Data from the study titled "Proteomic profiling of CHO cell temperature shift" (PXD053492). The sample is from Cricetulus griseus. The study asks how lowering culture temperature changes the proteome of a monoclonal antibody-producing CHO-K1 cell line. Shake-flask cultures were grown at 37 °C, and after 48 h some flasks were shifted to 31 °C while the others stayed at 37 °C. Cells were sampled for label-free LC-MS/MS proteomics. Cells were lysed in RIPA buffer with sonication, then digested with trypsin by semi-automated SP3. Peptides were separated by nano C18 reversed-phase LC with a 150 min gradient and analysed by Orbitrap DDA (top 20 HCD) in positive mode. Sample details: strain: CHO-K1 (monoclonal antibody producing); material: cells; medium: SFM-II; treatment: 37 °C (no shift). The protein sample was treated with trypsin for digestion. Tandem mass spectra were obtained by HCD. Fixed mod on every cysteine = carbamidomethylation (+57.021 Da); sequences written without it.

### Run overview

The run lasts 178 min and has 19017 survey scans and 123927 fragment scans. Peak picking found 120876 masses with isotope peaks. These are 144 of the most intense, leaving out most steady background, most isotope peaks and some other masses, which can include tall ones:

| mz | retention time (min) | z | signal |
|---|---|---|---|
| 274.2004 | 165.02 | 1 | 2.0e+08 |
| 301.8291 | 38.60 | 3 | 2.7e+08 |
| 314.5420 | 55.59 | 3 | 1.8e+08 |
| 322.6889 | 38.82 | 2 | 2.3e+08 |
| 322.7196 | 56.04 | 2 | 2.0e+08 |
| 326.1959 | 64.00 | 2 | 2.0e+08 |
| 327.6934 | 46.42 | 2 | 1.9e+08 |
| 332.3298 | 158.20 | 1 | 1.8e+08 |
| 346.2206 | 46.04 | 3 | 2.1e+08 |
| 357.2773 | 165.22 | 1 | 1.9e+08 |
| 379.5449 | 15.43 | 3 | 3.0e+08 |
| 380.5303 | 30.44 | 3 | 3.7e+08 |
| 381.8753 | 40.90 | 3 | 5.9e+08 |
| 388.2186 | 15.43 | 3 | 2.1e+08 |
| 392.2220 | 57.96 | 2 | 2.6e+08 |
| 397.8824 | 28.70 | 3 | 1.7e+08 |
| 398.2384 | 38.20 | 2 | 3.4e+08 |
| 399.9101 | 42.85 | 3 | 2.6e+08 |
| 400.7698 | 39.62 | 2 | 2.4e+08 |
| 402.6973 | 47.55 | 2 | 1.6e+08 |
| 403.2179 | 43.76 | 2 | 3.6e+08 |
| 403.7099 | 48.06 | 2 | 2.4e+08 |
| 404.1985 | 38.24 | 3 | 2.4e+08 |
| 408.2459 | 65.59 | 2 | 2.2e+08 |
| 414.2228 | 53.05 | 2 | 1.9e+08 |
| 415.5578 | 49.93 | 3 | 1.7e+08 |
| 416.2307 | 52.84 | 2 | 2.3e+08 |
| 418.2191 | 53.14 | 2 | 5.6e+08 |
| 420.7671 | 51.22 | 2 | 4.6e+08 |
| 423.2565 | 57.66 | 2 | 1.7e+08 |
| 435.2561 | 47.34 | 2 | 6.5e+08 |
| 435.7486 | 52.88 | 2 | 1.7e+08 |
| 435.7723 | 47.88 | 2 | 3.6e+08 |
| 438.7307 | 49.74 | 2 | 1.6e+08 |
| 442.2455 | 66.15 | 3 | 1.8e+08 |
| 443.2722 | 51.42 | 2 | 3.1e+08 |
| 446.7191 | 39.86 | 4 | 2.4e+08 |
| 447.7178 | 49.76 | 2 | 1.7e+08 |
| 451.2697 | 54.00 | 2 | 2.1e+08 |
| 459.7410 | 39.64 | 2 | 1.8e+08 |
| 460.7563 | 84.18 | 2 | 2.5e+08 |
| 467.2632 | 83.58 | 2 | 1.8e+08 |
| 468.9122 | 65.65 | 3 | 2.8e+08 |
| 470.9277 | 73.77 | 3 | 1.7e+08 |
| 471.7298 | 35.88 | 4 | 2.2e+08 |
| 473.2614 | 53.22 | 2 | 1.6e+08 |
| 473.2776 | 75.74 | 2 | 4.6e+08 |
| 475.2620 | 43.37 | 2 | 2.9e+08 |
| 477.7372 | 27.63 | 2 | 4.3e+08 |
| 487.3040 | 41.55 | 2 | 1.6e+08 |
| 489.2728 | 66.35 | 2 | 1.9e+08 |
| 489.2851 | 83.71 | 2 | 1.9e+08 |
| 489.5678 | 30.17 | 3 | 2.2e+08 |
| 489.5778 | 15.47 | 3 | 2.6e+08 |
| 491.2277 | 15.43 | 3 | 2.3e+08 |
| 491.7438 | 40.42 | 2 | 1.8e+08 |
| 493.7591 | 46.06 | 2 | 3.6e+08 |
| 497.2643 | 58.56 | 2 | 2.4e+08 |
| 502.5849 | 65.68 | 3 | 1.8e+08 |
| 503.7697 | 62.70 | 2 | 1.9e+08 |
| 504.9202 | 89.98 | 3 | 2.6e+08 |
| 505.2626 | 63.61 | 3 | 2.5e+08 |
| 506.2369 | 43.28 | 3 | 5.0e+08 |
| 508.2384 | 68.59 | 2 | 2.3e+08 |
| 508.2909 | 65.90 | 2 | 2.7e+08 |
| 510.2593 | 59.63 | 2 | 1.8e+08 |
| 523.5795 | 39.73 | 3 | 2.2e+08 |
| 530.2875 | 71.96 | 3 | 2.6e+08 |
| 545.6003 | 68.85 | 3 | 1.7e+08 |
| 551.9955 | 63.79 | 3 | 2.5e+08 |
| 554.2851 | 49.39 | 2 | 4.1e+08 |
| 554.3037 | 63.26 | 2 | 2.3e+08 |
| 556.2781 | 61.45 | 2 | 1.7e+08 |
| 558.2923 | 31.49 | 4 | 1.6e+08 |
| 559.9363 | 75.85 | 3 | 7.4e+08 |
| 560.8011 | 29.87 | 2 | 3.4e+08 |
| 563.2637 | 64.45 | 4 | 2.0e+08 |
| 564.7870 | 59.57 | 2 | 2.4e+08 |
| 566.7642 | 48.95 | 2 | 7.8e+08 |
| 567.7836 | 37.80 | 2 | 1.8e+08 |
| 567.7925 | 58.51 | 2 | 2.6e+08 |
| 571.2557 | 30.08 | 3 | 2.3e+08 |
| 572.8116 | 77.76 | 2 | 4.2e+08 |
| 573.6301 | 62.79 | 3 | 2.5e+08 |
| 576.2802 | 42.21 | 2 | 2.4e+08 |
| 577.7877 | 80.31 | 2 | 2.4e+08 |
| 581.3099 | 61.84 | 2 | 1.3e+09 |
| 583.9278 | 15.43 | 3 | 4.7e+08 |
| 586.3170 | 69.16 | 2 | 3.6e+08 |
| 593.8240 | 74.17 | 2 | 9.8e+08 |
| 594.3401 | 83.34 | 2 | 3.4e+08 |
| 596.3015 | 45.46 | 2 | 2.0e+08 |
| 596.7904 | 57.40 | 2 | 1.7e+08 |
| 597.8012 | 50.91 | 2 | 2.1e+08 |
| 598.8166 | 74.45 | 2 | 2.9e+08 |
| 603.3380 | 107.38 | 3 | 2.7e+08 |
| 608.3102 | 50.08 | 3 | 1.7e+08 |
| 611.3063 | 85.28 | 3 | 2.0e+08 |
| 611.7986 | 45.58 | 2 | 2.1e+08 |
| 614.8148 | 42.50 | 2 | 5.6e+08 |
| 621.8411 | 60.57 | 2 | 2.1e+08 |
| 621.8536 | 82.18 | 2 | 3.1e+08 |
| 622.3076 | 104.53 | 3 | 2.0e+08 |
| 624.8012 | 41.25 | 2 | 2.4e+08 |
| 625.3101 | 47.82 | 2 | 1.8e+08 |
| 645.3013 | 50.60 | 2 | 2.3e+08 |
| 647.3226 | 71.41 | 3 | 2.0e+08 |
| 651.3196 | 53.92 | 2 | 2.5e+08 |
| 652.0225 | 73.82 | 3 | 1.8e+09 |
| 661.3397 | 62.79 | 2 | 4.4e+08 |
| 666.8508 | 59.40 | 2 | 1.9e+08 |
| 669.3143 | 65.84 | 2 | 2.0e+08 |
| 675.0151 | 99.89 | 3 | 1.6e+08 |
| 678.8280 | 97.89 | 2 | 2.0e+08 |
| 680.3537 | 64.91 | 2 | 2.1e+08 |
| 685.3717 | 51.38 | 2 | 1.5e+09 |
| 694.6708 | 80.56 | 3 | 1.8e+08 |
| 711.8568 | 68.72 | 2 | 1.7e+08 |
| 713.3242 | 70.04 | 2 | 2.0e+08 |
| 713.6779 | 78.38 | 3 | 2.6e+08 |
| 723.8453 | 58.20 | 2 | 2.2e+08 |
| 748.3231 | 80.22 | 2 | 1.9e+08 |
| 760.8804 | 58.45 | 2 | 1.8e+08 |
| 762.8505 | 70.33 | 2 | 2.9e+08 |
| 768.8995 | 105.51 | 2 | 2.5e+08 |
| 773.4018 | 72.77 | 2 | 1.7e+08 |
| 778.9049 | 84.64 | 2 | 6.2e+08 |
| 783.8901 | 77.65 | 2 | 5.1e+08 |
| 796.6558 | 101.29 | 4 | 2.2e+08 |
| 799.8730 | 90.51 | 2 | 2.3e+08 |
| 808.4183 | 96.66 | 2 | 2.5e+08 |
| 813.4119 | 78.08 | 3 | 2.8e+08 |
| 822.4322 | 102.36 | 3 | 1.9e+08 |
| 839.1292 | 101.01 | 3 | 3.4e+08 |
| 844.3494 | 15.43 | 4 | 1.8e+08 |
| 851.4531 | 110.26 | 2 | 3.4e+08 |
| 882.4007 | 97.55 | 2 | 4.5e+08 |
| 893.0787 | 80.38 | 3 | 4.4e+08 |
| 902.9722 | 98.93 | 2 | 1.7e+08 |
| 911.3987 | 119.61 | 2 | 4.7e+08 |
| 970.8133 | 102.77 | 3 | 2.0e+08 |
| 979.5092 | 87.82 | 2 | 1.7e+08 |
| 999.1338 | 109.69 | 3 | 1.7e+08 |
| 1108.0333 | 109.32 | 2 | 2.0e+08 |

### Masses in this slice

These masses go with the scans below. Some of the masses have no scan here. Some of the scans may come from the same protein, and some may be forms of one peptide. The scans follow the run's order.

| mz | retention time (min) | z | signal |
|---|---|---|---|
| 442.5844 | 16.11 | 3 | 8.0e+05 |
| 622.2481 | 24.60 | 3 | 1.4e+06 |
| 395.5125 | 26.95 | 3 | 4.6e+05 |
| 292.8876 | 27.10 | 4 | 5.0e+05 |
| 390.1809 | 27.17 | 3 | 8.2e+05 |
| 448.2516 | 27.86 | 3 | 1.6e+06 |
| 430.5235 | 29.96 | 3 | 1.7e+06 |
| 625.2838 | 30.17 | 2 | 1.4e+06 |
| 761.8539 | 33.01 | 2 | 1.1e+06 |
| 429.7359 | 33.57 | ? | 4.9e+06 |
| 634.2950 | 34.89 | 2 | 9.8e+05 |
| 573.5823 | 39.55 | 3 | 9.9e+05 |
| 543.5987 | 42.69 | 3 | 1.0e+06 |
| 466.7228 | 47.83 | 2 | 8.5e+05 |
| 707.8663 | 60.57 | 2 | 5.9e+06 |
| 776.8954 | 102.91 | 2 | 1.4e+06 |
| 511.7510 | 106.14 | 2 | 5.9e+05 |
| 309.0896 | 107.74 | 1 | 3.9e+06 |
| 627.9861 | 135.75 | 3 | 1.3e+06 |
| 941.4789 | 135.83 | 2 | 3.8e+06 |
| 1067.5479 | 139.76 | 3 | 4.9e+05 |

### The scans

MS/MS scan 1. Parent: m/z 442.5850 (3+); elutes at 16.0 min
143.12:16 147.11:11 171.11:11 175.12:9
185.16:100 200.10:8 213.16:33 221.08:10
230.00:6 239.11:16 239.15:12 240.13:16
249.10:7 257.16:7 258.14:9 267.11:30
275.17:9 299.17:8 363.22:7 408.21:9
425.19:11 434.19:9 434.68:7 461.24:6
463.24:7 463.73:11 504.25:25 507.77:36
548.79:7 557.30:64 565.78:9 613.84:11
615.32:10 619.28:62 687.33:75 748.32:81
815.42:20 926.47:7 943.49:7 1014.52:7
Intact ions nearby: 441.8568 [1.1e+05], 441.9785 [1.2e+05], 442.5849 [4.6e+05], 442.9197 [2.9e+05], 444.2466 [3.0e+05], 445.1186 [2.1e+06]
Matched peaks: 147.11 -> y1+; 275.17 -> y2+; 461.24 -> y4+; 687.33 -> y6+; 815.42 -> y7+; 408.21 -> y7++; 943.49 -> y8+; 1014.52 -> y9+; 507.77 -> y9++; 557.30 -> y10++; 613.84 -> y11++; 213.16 -> b2+; 257.16 -> y2-H2O+; 258.14 -> y2-NH3+; 926.47 -> y8-NH3+; 463.24 -> y8-H2O++; 463.73 -> y8-NH3++; 548.79 -> y10-NH3++; 185.16 -> a2+; 143.12 -> internal-VA-CO; 171.11 -> internal-VA; 200.10 -> internal-AQ; 299.17 -> internal-VAQ
Proposed sequence: VIVAQKPEGEQK 99%

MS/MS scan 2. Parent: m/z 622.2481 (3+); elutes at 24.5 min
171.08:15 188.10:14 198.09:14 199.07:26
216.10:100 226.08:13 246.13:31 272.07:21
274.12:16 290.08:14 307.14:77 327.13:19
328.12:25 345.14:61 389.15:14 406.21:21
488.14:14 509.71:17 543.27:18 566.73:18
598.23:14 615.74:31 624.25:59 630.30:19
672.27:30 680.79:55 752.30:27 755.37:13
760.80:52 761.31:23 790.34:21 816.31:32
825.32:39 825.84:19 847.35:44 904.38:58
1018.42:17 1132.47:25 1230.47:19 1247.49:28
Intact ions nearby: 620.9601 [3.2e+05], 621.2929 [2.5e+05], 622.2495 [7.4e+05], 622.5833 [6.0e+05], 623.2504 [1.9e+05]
Matched peaks: 307.14 -> y2+; 406.21 -> y3+; 543.27 -> y4+; 630.30 -> y5+; 790.34 -> y6+; 847.35 -> y7+; 904.38 -> y8+; 1018.42 -> y9+; 509.71 -> y9++; 1132.47 -> y10+; 566.73 -> y10++; 1247.49 -> y11+; 624.25 -> y11++; 680.79 -> y12++; 760.80 -> y13++; 825.32 -> y14++; 216.10 -> b2+; 345.14 -> b3+; 1230.47 -> y11-NH3+; 615.74 -> y11-NH3++; 672.27 -> y12-NH3++; 752.30 -> y13-NH3++; 816.31 -> y14-H2O++; 198.09 -> b2-H2O+; 199.07 -> b2-NH3+; 327.13 -> b3-H2O+; 328.12 -> b3-NH3+; 488.14 -> b4-NH3+; 188.10 -> a2+; 246.13 -> internal-CL-CO; 272.07 -> internal-EC-H2O; 274.12 -> internal-CL; 290.08 -> internal-EC; 389.15 -> internal-CLD
Proposed sequence: TNECLDNNGGCSHVCK 99%

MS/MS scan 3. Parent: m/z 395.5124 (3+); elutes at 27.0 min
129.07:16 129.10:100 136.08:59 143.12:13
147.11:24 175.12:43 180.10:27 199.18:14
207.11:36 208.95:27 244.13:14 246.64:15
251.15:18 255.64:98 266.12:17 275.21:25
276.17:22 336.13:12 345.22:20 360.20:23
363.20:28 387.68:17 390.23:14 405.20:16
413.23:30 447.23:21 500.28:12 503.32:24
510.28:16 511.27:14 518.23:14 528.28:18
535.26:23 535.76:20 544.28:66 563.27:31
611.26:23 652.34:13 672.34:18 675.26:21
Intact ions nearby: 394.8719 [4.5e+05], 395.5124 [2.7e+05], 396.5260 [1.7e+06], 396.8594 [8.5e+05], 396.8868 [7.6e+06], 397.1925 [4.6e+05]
Matched peaks: 175.12 -> y1+; 276.17 -> y2+; 413.23 -> y3+; 207.11 -> y3++; 510.28 -> y4+; 255.64 -> y4++; 129.07 -> b2+; 675.26 -> b6+; 246.64 -> y4-H2O++; 611.26 -> b6-CH4SO+
Proposed sequence: AGFHM(+15.99)DPHTR 98%

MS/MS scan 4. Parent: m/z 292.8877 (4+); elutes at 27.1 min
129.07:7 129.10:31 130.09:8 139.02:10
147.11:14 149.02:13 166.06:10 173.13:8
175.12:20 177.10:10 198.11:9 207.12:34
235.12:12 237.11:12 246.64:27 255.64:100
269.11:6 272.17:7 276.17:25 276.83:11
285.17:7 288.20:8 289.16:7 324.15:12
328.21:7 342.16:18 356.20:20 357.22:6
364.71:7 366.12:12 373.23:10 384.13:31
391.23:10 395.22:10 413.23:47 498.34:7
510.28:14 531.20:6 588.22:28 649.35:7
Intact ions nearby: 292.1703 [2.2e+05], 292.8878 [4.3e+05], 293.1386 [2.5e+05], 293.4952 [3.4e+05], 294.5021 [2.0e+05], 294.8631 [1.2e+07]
Relative to scan 3, the neutral mass is about 15.99 Da lighter. Shared peaks include that scan's b2+, y1+, y2+, y3+, y3++, y4+ and y4++.
Matched peaks: 175.12 -> y1+; 276.17 -> y2+; 413.23 -> y3+; 207.12 -> y3++; 510.28 -> y4+; 255.64 -> y4++; 129.07 -> b2+; 395.22 -> y3-H2O+; 198.11 -> y3-H2O++; 246.64 -> y4-H2O++; 235.12 -> internal-PH; 269.11 -> internal-HM; 342.16 -> internal-GFH; 384.13 -> internal-HMD; 531.20 -> internal-FHMD
Proposed sequence: AGFHMDPHTR 99%

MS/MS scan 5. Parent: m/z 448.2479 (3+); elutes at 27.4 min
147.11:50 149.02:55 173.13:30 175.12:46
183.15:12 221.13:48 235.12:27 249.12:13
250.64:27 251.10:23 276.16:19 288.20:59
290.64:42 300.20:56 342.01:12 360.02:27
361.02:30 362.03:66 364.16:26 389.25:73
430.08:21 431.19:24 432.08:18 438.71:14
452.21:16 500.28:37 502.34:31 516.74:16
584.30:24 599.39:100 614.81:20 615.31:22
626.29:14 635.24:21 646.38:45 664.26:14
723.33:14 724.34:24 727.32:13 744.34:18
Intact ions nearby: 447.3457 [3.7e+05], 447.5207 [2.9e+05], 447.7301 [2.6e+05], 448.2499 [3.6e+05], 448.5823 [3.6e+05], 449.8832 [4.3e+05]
Matched peaks: 175.12 -> y1+; 389.25 -> y3+; 502.34 -> y4+; 599.39 -> y5+; 300.20 -> y5++; 364.16 -> b6-NH3++
Proposed sequence: KKDEQDPLLTR 99%

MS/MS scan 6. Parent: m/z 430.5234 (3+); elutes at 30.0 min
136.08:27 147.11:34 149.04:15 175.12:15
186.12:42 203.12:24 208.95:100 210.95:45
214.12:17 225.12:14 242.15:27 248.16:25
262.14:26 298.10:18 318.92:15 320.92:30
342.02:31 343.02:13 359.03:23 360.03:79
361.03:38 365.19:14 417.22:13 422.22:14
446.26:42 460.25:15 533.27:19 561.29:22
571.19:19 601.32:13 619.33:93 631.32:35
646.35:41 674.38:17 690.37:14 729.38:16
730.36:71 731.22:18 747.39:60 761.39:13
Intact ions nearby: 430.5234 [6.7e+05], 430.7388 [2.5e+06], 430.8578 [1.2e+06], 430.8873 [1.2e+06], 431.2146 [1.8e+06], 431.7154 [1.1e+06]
Matched peaks: 147.11 -> y1+; 262.14 -> y2+; 446.26 -> y4+; 298.10 -> b2+; 571.19 -> b5+; 731.22 -> b6+
Proposed sequence: CHSGECIALDK 90%

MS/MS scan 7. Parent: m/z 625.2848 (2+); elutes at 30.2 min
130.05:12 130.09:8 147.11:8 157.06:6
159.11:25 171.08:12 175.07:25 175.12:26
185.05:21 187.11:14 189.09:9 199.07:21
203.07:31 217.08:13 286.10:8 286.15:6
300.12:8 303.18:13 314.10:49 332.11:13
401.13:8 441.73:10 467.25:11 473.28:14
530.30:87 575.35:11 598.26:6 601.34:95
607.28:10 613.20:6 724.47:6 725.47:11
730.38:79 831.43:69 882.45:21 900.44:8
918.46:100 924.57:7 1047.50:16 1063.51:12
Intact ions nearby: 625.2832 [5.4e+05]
Matched peaks: 175.12 -> y1+; 303.18 -> y2+; 473.28 -> y4+; 530.30 -> y5+; 601.34 -> y6+; 730.38 -> y7+; 831.43 -> y8+; 918.46 -> y9+; 1047.50 -> y10+; 203.07 -> b2+; 332.11 -> b3+; 286.15 -> y2-NH3+; 900.44 -> y9-H2O+; 185.05 -> b2-H2O+; 314.10 -> b3-H2O+; 401.13 -> b4-H2O+; 175.07 -> a2+; 171.08 -> internal-ST-H2O; 189.09 -> internal-ST; 199.07 -> internal-SE-H2O; 217.08 -> internal-SE
Proposed sequence: DSESTEAGGIQR 99%

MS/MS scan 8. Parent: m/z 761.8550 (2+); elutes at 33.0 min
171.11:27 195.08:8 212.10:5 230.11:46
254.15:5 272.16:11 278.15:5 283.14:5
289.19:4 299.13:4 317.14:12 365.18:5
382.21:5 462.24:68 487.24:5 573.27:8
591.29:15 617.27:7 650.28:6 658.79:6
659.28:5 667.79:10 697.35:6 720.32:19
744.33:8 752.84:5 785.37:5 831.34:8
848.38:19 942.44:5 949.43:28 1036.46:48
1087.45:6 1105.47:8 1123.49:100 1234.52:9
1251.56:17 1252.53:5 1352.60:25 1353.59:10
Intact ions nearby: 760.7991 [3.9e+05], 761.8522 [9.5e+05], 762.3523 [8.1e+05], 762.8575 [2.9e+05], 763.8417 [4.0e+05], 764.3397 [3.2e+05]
Matched peaks: 278.15 -> y2+; 365.18 -> y3+; 462.24 -> y4+; 591.29 -> y5+; 720.32 -> y6+; 848.38 -> y7+; 949.43 -> y8+; 1036.46 -> y9+; 1123.49 -> y10+; 1251.56 -> y11+; 1352.60 -> y12+; 171.11 -> b2+; 272.16 -> b3+; 487.24 -> b5+; 573.27 -> y5-H2O+; 831.34 -> y7-NH3+; 1105.47 -> y10-H2O+; 1234.52 -> y11-NH3+; 617.27 -> y11-H2O++; 667.79 -> y12-H2O++; 254.15 -> b3-H2O+; 382.21 -> b4-H2O+; 785.37 -> b8-H2O+; 752.84 -> p-H2O++; 212.10 -> internal-TQ-H2O; 230.11 -> internal-TQ; 299.13 -> internal-TQS-H2O; 317.14 -> internal-TQS
Proposed sequence: AVTQSSTQEEPSMK 99%

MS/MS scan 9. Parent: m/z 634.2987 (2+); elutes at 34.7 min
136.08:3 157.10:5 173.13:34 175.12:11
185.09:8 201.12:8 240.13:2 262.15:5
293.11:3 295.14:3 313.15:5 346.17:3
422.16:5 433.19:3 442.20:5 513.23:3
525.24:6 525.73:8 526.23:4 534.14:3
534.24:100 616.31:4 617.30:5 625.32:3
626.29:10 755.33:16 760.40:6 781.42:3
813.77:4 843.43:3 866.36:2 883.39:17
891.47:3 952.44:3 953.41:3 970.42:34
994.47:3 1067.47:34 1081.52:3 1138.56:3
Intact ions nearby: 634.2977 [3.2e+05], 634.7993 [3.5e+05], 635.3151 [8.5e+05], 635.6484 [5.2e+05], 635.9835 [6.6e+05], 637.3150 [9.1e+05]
Matched peaks: 175.12 -> y1+; 262.15 -> y2+; 626.29 -> y5+; 755.33 -> y6+; 883.39 -> y7+; 442.20 -> y7++; 970.42 -> y8+; 1067.47 -> y9+; 534.24 -> y9++; 201.12 -> b2+; 866.36 -> y7-NH3+; 433.19 -> y7-H2O++; 953.41 -> y8-NH3+; 525.24 -> y9-H2O++; 525.73 -> y9-NH3++; 173.13 -> a2+; 157.10 -> internal-PS-CO; 185.09 -> internal-PS; 295.14 -> internal-PSQ-H2O; 313.15 -> internal-PSQ; 136.08 -> imm(Y)
Proposed sequence: SLPSQENSYSR 99%

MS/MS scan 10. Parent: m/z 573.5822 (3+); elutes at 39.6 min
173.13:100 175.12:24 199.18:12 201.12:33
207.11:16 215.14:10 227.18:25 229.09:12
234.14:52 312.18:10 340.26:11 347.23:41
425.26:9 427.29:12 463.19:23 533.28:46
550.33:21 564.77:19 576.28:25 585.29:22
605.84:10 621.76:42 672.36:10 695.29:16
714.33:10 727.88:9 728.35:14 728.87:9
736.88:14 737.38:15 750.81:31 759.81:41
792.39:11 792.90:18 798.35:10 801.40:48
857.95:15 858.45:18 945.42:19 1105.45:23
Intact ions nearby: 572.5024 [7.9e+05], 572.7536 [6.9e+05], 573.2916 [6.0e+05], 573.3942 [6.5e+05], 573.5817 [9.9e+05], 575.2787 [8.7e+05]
Matched peaks: 175.12 -> y1+; 312.18 -> y2+; 425.26 -> y3+; 585.29 -> y4+; 714.33 -> y5+; 945.42 -> y8+; 1105.45 -> y9+; 621.76 -> y10++; 695.29 -> y11++; 759.81 -> y12++; 201.12 -> b2+; 750.81 -> y12-H2O++; 173.13 -> a2+
Proposed sequence: SLEFHCGSSECIHR 99%

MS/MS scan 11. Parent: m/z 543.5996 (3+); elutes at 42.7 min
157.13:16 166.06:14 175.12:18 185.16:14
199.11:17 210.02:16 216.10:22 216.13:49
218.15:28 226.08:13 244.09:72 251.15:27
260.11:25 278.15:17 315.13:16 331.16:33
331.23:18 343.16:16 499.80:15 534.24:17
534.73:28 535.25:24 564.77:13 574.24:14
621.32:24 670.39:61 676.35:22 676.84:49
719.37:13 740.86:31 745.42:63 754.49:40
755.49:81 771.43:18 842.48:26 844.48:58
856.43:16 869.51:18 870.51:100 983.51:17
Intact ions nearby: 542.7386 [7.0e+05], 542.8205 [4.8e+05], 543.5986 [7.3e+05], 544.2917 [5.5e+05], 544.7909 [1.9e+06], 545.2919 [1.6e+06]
Matched peaks: 278.15 -> y2+; 719.37 -> y6+; 856.43 -> y7+; 564.77 -> y10++; 621.32 -> y11++; 260.11 -> b2+; 676.35 -> y12-H2O++; 676.84 -> y12-NH3++; 740.86 -> y13-NH3++
Proposed sequence: MQQLNSAHQEALMK 90%

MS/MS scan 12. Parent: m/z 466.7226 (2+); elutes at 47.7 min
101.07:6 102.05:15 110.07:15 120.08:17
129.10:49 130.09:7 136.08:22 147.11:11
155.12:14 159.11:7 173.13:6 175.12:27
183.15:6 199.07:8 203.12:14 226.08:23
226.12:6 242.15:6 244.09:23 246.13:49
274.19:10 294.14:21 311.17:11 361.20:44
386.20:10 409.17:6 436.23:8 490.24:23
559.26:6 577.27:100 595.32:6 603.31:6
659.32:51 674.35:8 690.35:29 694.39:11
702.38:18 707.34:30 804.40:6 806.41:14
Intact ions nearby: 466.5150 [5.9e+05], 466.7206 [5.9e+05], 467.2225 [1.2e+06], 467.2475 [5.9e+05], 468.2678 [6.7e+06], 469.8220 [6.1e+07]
Matched peaks: 175.12 -> y1+; 361.20 -> y2+; 659.32 -> y5+; 246.13 -> a2+
Proposed sequence: CIPNSWR 85%; alternatively something else 15%

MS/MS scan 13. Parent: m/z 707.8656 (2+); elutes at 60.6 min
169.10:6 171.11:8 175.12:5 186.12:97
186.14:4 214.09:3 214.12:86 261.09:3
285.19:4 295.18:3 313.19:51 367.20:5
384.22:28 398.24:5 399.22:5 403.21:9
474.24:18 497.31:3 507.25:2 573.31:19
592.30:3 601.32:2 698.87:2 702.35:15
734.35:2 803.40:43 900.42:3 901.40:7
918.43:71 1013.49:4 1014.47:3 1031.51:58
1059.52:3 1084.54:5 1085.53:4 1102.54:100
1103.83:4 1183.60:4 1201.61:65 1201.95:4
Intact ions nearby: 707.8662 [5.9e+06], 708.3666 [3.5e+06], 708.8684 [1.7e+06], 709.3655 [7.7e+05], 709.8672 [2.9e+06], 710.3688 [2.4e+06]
Matched peaks: 175.12 -> y1+; 403.21 -> y3+; 474.24 -> y4+; 573.31 -> y5+; 702.35 -> y6+; 803.40 -> y7+; 918.43 -> y8+; 1031.51 -> y9+; 1102.54 -> y10+; 1201.61 -> y11+; 214.12 -> b2+; 313.19 -> b3+; 384.22 -> b4+; 497.31 -> b5+; 900.42 -> y8-H2O+; 901.40 -> y8-NH3+; 507.25 -> y9-H2O++; 1084.54 -> y10-H2O+; 1085.53 -> y10-NH3+; 1183.60 -> y11-H2O+; 592.30 -> y11-H2O++; 295.18 -> b3-H2O+; 367.20 -> b4-NH3+; 186.12 -> a2+; 285.19 -> a3+; 171.11 -> internal-VA; 399.22 -> internal-VALD
Proposed sequence: NVVALDTEVANNR 99%

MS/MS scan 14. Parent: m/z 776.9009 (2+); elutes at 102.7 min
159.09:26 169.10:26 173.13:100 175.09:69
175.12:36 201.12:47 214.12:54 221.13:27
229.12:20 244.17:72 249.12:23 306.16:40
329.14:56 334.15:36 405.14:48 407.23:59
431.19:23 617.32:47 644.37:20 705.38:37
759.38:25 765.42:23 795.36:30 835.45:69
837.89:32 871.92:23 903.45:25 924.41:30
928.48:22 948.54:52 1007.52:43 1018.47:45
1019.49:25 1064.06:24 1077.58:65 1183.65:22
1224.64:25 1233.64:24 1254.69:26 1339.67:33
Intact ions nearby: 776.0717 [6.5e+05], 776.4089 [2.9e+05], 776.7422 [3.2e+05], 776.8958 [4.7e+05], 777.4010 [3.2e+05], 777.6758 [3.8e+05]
Matched peaks: 244.17 -> y2+; 407.23 -> y3+; 835.45 -> y7+; 948.54 -> y8+; 1077.58 -> y9+; 1224.64 -> y10+; 1339.67 -> y11+; 214.12 -> b2+; 329.14 -> b3+
Proposed sequence: VNDFEITDIVYPK 90%

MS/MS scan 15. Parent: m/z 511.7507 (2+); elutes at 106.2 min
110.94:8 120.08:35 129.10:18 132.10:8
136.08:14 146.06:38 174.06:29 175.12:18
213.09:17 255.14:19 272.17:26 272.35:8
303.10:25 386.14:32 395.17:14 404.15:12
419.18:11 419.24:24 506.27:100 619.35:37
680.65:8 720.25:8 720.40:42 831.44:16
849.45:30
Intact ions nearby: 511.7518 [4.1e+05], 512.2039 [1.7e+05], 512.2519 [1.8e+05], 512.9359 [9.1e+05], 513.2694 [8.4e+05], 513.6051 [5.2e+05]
Matched peaks: 175.12 -> y1+; 272.17 -> y2+; 419.24 -> y3+; 506.27 -> y4+; 619.35 -> y5+; 720.40 -> y6+; 849.45 -> y7+; 174.06 -> b1+; 303.10 -> b2+; 404.15 -> b3+; 255.14 -> y2-NH3+; 831.44 -> y7-H2O+; 386.14 -> b3-H2O+; 146.06 -> a1+; 120.08 -> imm(F)
Proposed sequence: (+42.01)-METLSFPR 99%

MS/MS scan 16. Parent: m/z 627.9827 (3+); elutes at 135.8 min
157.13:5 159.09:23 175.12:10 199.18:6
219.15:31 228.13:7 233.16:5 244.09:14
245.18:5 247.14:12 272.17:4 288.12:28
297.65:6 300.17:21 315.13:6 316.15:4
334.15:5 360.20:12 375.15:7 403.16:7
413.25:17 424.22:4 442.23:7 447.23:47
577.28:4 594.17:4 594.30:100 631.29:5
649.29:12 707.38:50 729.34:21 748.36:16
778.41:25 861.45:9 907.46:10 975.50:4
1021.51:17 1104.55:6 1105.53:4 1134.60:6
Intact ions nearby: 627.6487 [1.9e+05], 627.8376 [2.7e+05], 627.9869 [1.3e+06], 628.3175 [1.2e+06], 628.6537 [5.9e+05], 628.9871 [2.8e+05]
Matched peaks: 175.12 -> y1+; 360.20 -> y3+; 447.23 -> y4+; 594.30 -> y5+; 297.65 -> y5++; 707.38 -> y6+; 778.41 -> y7+; 907.46 -> y8+; 1021.51 -> y9+; 1134.60 -> y10+; 247.14 -> b2+; 649.29 -> b5+; 748.36 -> b6+; 861.45 -> b7+; 975.50 -> b8+; 1104.55 -> b9+; 577.28 -> y5-NH3+; 631.29 -> b5-H2O+; 219.15 -> a2+; 228.13 -> internal-IN; 244.09 -> internal-NE; 315.13 -> internal-NEA; 316.15 -> internal-TDV; 334.15 -> internal-FW; 403.16 -> internal-WTD; 442.23 -> internal-DVIN; 159.09 -> imm(W)
Proposed sequence: VFWTDVINEAIFSANR 99%

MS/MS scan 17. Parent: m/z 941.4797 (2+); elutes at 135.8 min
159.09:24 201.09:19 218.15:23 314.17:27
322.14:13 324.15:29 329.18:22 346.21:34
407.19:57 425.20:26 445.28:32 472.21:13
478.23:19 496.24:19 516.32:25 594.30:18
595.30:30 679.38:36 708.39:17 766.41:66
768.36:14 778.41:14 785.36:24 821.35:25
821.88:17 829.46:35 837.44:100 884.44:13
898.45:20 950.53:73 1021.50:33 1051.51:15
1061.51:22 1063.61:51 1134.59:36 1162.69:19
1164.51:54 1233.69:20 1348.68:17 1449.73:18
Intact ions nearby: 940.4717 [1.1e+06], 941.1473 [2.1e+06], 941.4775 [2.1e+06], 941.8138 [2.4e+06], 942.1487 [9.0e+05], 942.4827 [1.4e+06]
The same neutral mass as scan 16, at another charge and at about the same time. Shared peaks include that scan's y5+, y7+, y9+ and y10+.
Matched peaks: 594.30 -> y5+; 778.41 -> y7+; 1021.50 -> y9+; 1134.59 -> y10+; 1348.68 -> y12+; 1449.73 -> y13+; 159.09 -> imm(W)
Proposed sequence: VFWTDVINEAIFSANR 90%

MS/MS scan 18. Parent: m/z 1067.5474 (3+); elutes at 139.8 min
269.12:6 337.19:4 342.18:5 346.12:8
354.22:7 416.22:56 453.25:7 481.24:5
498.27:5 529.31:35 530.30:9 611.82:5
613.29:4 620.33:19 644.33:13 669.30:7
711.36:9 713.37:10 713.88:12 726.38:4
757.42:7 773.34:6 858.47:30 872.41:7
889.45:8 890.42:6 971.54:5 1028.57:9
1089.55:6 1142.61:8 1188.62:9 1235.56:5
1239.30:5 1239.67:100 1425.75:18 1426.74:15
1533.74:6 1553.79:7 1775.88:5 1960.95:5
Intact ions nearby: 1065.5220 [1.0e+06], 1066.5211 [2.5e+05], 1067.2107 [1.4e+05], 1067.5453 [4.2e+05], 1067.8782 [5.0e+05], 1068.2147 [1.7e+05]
Matched peaks: 416.22 -> y4+; 529.31 -> y5+; 644.33 -> y6+; 757.42 -> y7+; 858.47 -> y8+; 971.54 -> y9+; 1028.57 -> y10+; 1142.61 -> y11+; 1239.67 -> y12+; 620.33 -> y12++; 1425.75 -> y13+; 713.37 -> y13++; 1553.79 -> y14+; 342.18 -> b4+; 498.27 -> b6+; 613.29 -> b7+; 726.38 -> b8+; 889.45 -> b9+; 1089.55 -> b11+; 1188.62 -> b12+; 1533.74 -> b15+; 1960.95 -> b18+; 611.82 -> y12-NH3++; 481.24 -> b6-NH3+; 872.41 -> b9-NH3+; 269.12 -> internal-PNG; 346.12 -> internal-TED; 713.88 -> y13++ iso1
Proposed sequence: GGLNGVDIYSLVTEDIQWPNGITLDIPSGR picked at isotope +1 99%

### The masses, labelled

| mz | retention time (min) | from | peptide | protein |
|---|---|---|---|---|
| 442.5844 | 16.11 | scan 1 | VIVAQKPEGEQK | Cwc22 |
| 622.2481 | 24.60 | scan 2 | TNECLDNNGGCSHVCK | LDLR |
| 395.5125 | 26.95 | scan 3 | AGFHM(+15.99)DPHTR | LDLR |
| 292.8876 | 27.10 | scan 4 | AGFHMDPHTR | LDLR |
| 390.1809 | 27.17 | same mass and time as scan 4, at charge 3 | AGFHMDPHTR | LDLR |
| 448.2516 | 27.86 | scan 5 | KKDEQDPLLTR | Cwc22 |
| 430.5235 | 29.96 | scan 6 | CHSGECIALDK | LDLR |
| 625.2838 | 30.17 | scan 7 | DSESTEAGGIQR | Sorting nexin-9 (A0A061IJ46) |
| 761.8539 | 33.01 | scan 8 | AVTQSSTQEEPSMK | Cwc22 |
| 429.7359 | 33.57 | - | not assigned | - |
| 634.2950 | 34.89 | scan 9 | SLPSQENSYSR | Cwc22 |
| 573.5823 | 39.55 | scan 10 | SLEFHCGSSECIHR | LDLR |
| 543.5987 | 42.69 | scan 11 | MQQLNSAHQEALMK | Kinetochore protein NUF2 (A0A8C2M9Q1) |
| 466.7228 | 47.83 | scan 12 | CIPNSWR | LDLR |
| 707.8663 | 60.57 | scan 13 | NVVALDTEVANNR | LDLR |
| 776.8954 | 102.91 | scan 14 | VNDFEITDIVYPK | Kinetochore protein NUF2 (A0A8C2M9Q1) |
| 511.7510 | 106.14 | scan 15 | (+42.01)-METLSFPR | Kinetochore protein NUF2 (A0A8C2M9Q1) |
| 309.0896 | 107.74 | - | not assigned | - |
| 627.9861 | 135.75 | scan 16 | VFWTDVINEAIFSANR | LDLR |
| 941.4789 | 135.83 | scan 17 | VFWTDVINEAIFSANR | LDLR |
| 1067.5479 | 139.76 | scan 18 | GGLNGVDIYSLVTEDIQWPNGITLDIPSGR picked at isotope +1 | LDLR |

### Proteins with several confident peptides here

- Scans 1, 5, 8 and 9: 4 peptides of Pre-mRNA-splicing factor CWC22 homolog (Cwc22, A0A8C2MGD7). These scans cover residues 102-115, 117-127, 653-664 and 787-797 of its 906 residues.
- Scans 2, 3, 4, 6, 10, 12, 13, 16, 17 and 18: 8 peptides of Low-density lipoprotein receptor (LDLR, P35950). These scans cover residues 82-88, 200-213, 285-295, 316-331, 382-391, 429-441, 545-574 and 618-633 of its 862 residues.
- Scans 11, 14 and 15: 3 peptides of Kinetochore protein NUF2 (A0A8C2M9Q1). These scans cover residues 1-8, 101-113 and 152-165 of its 472 residues.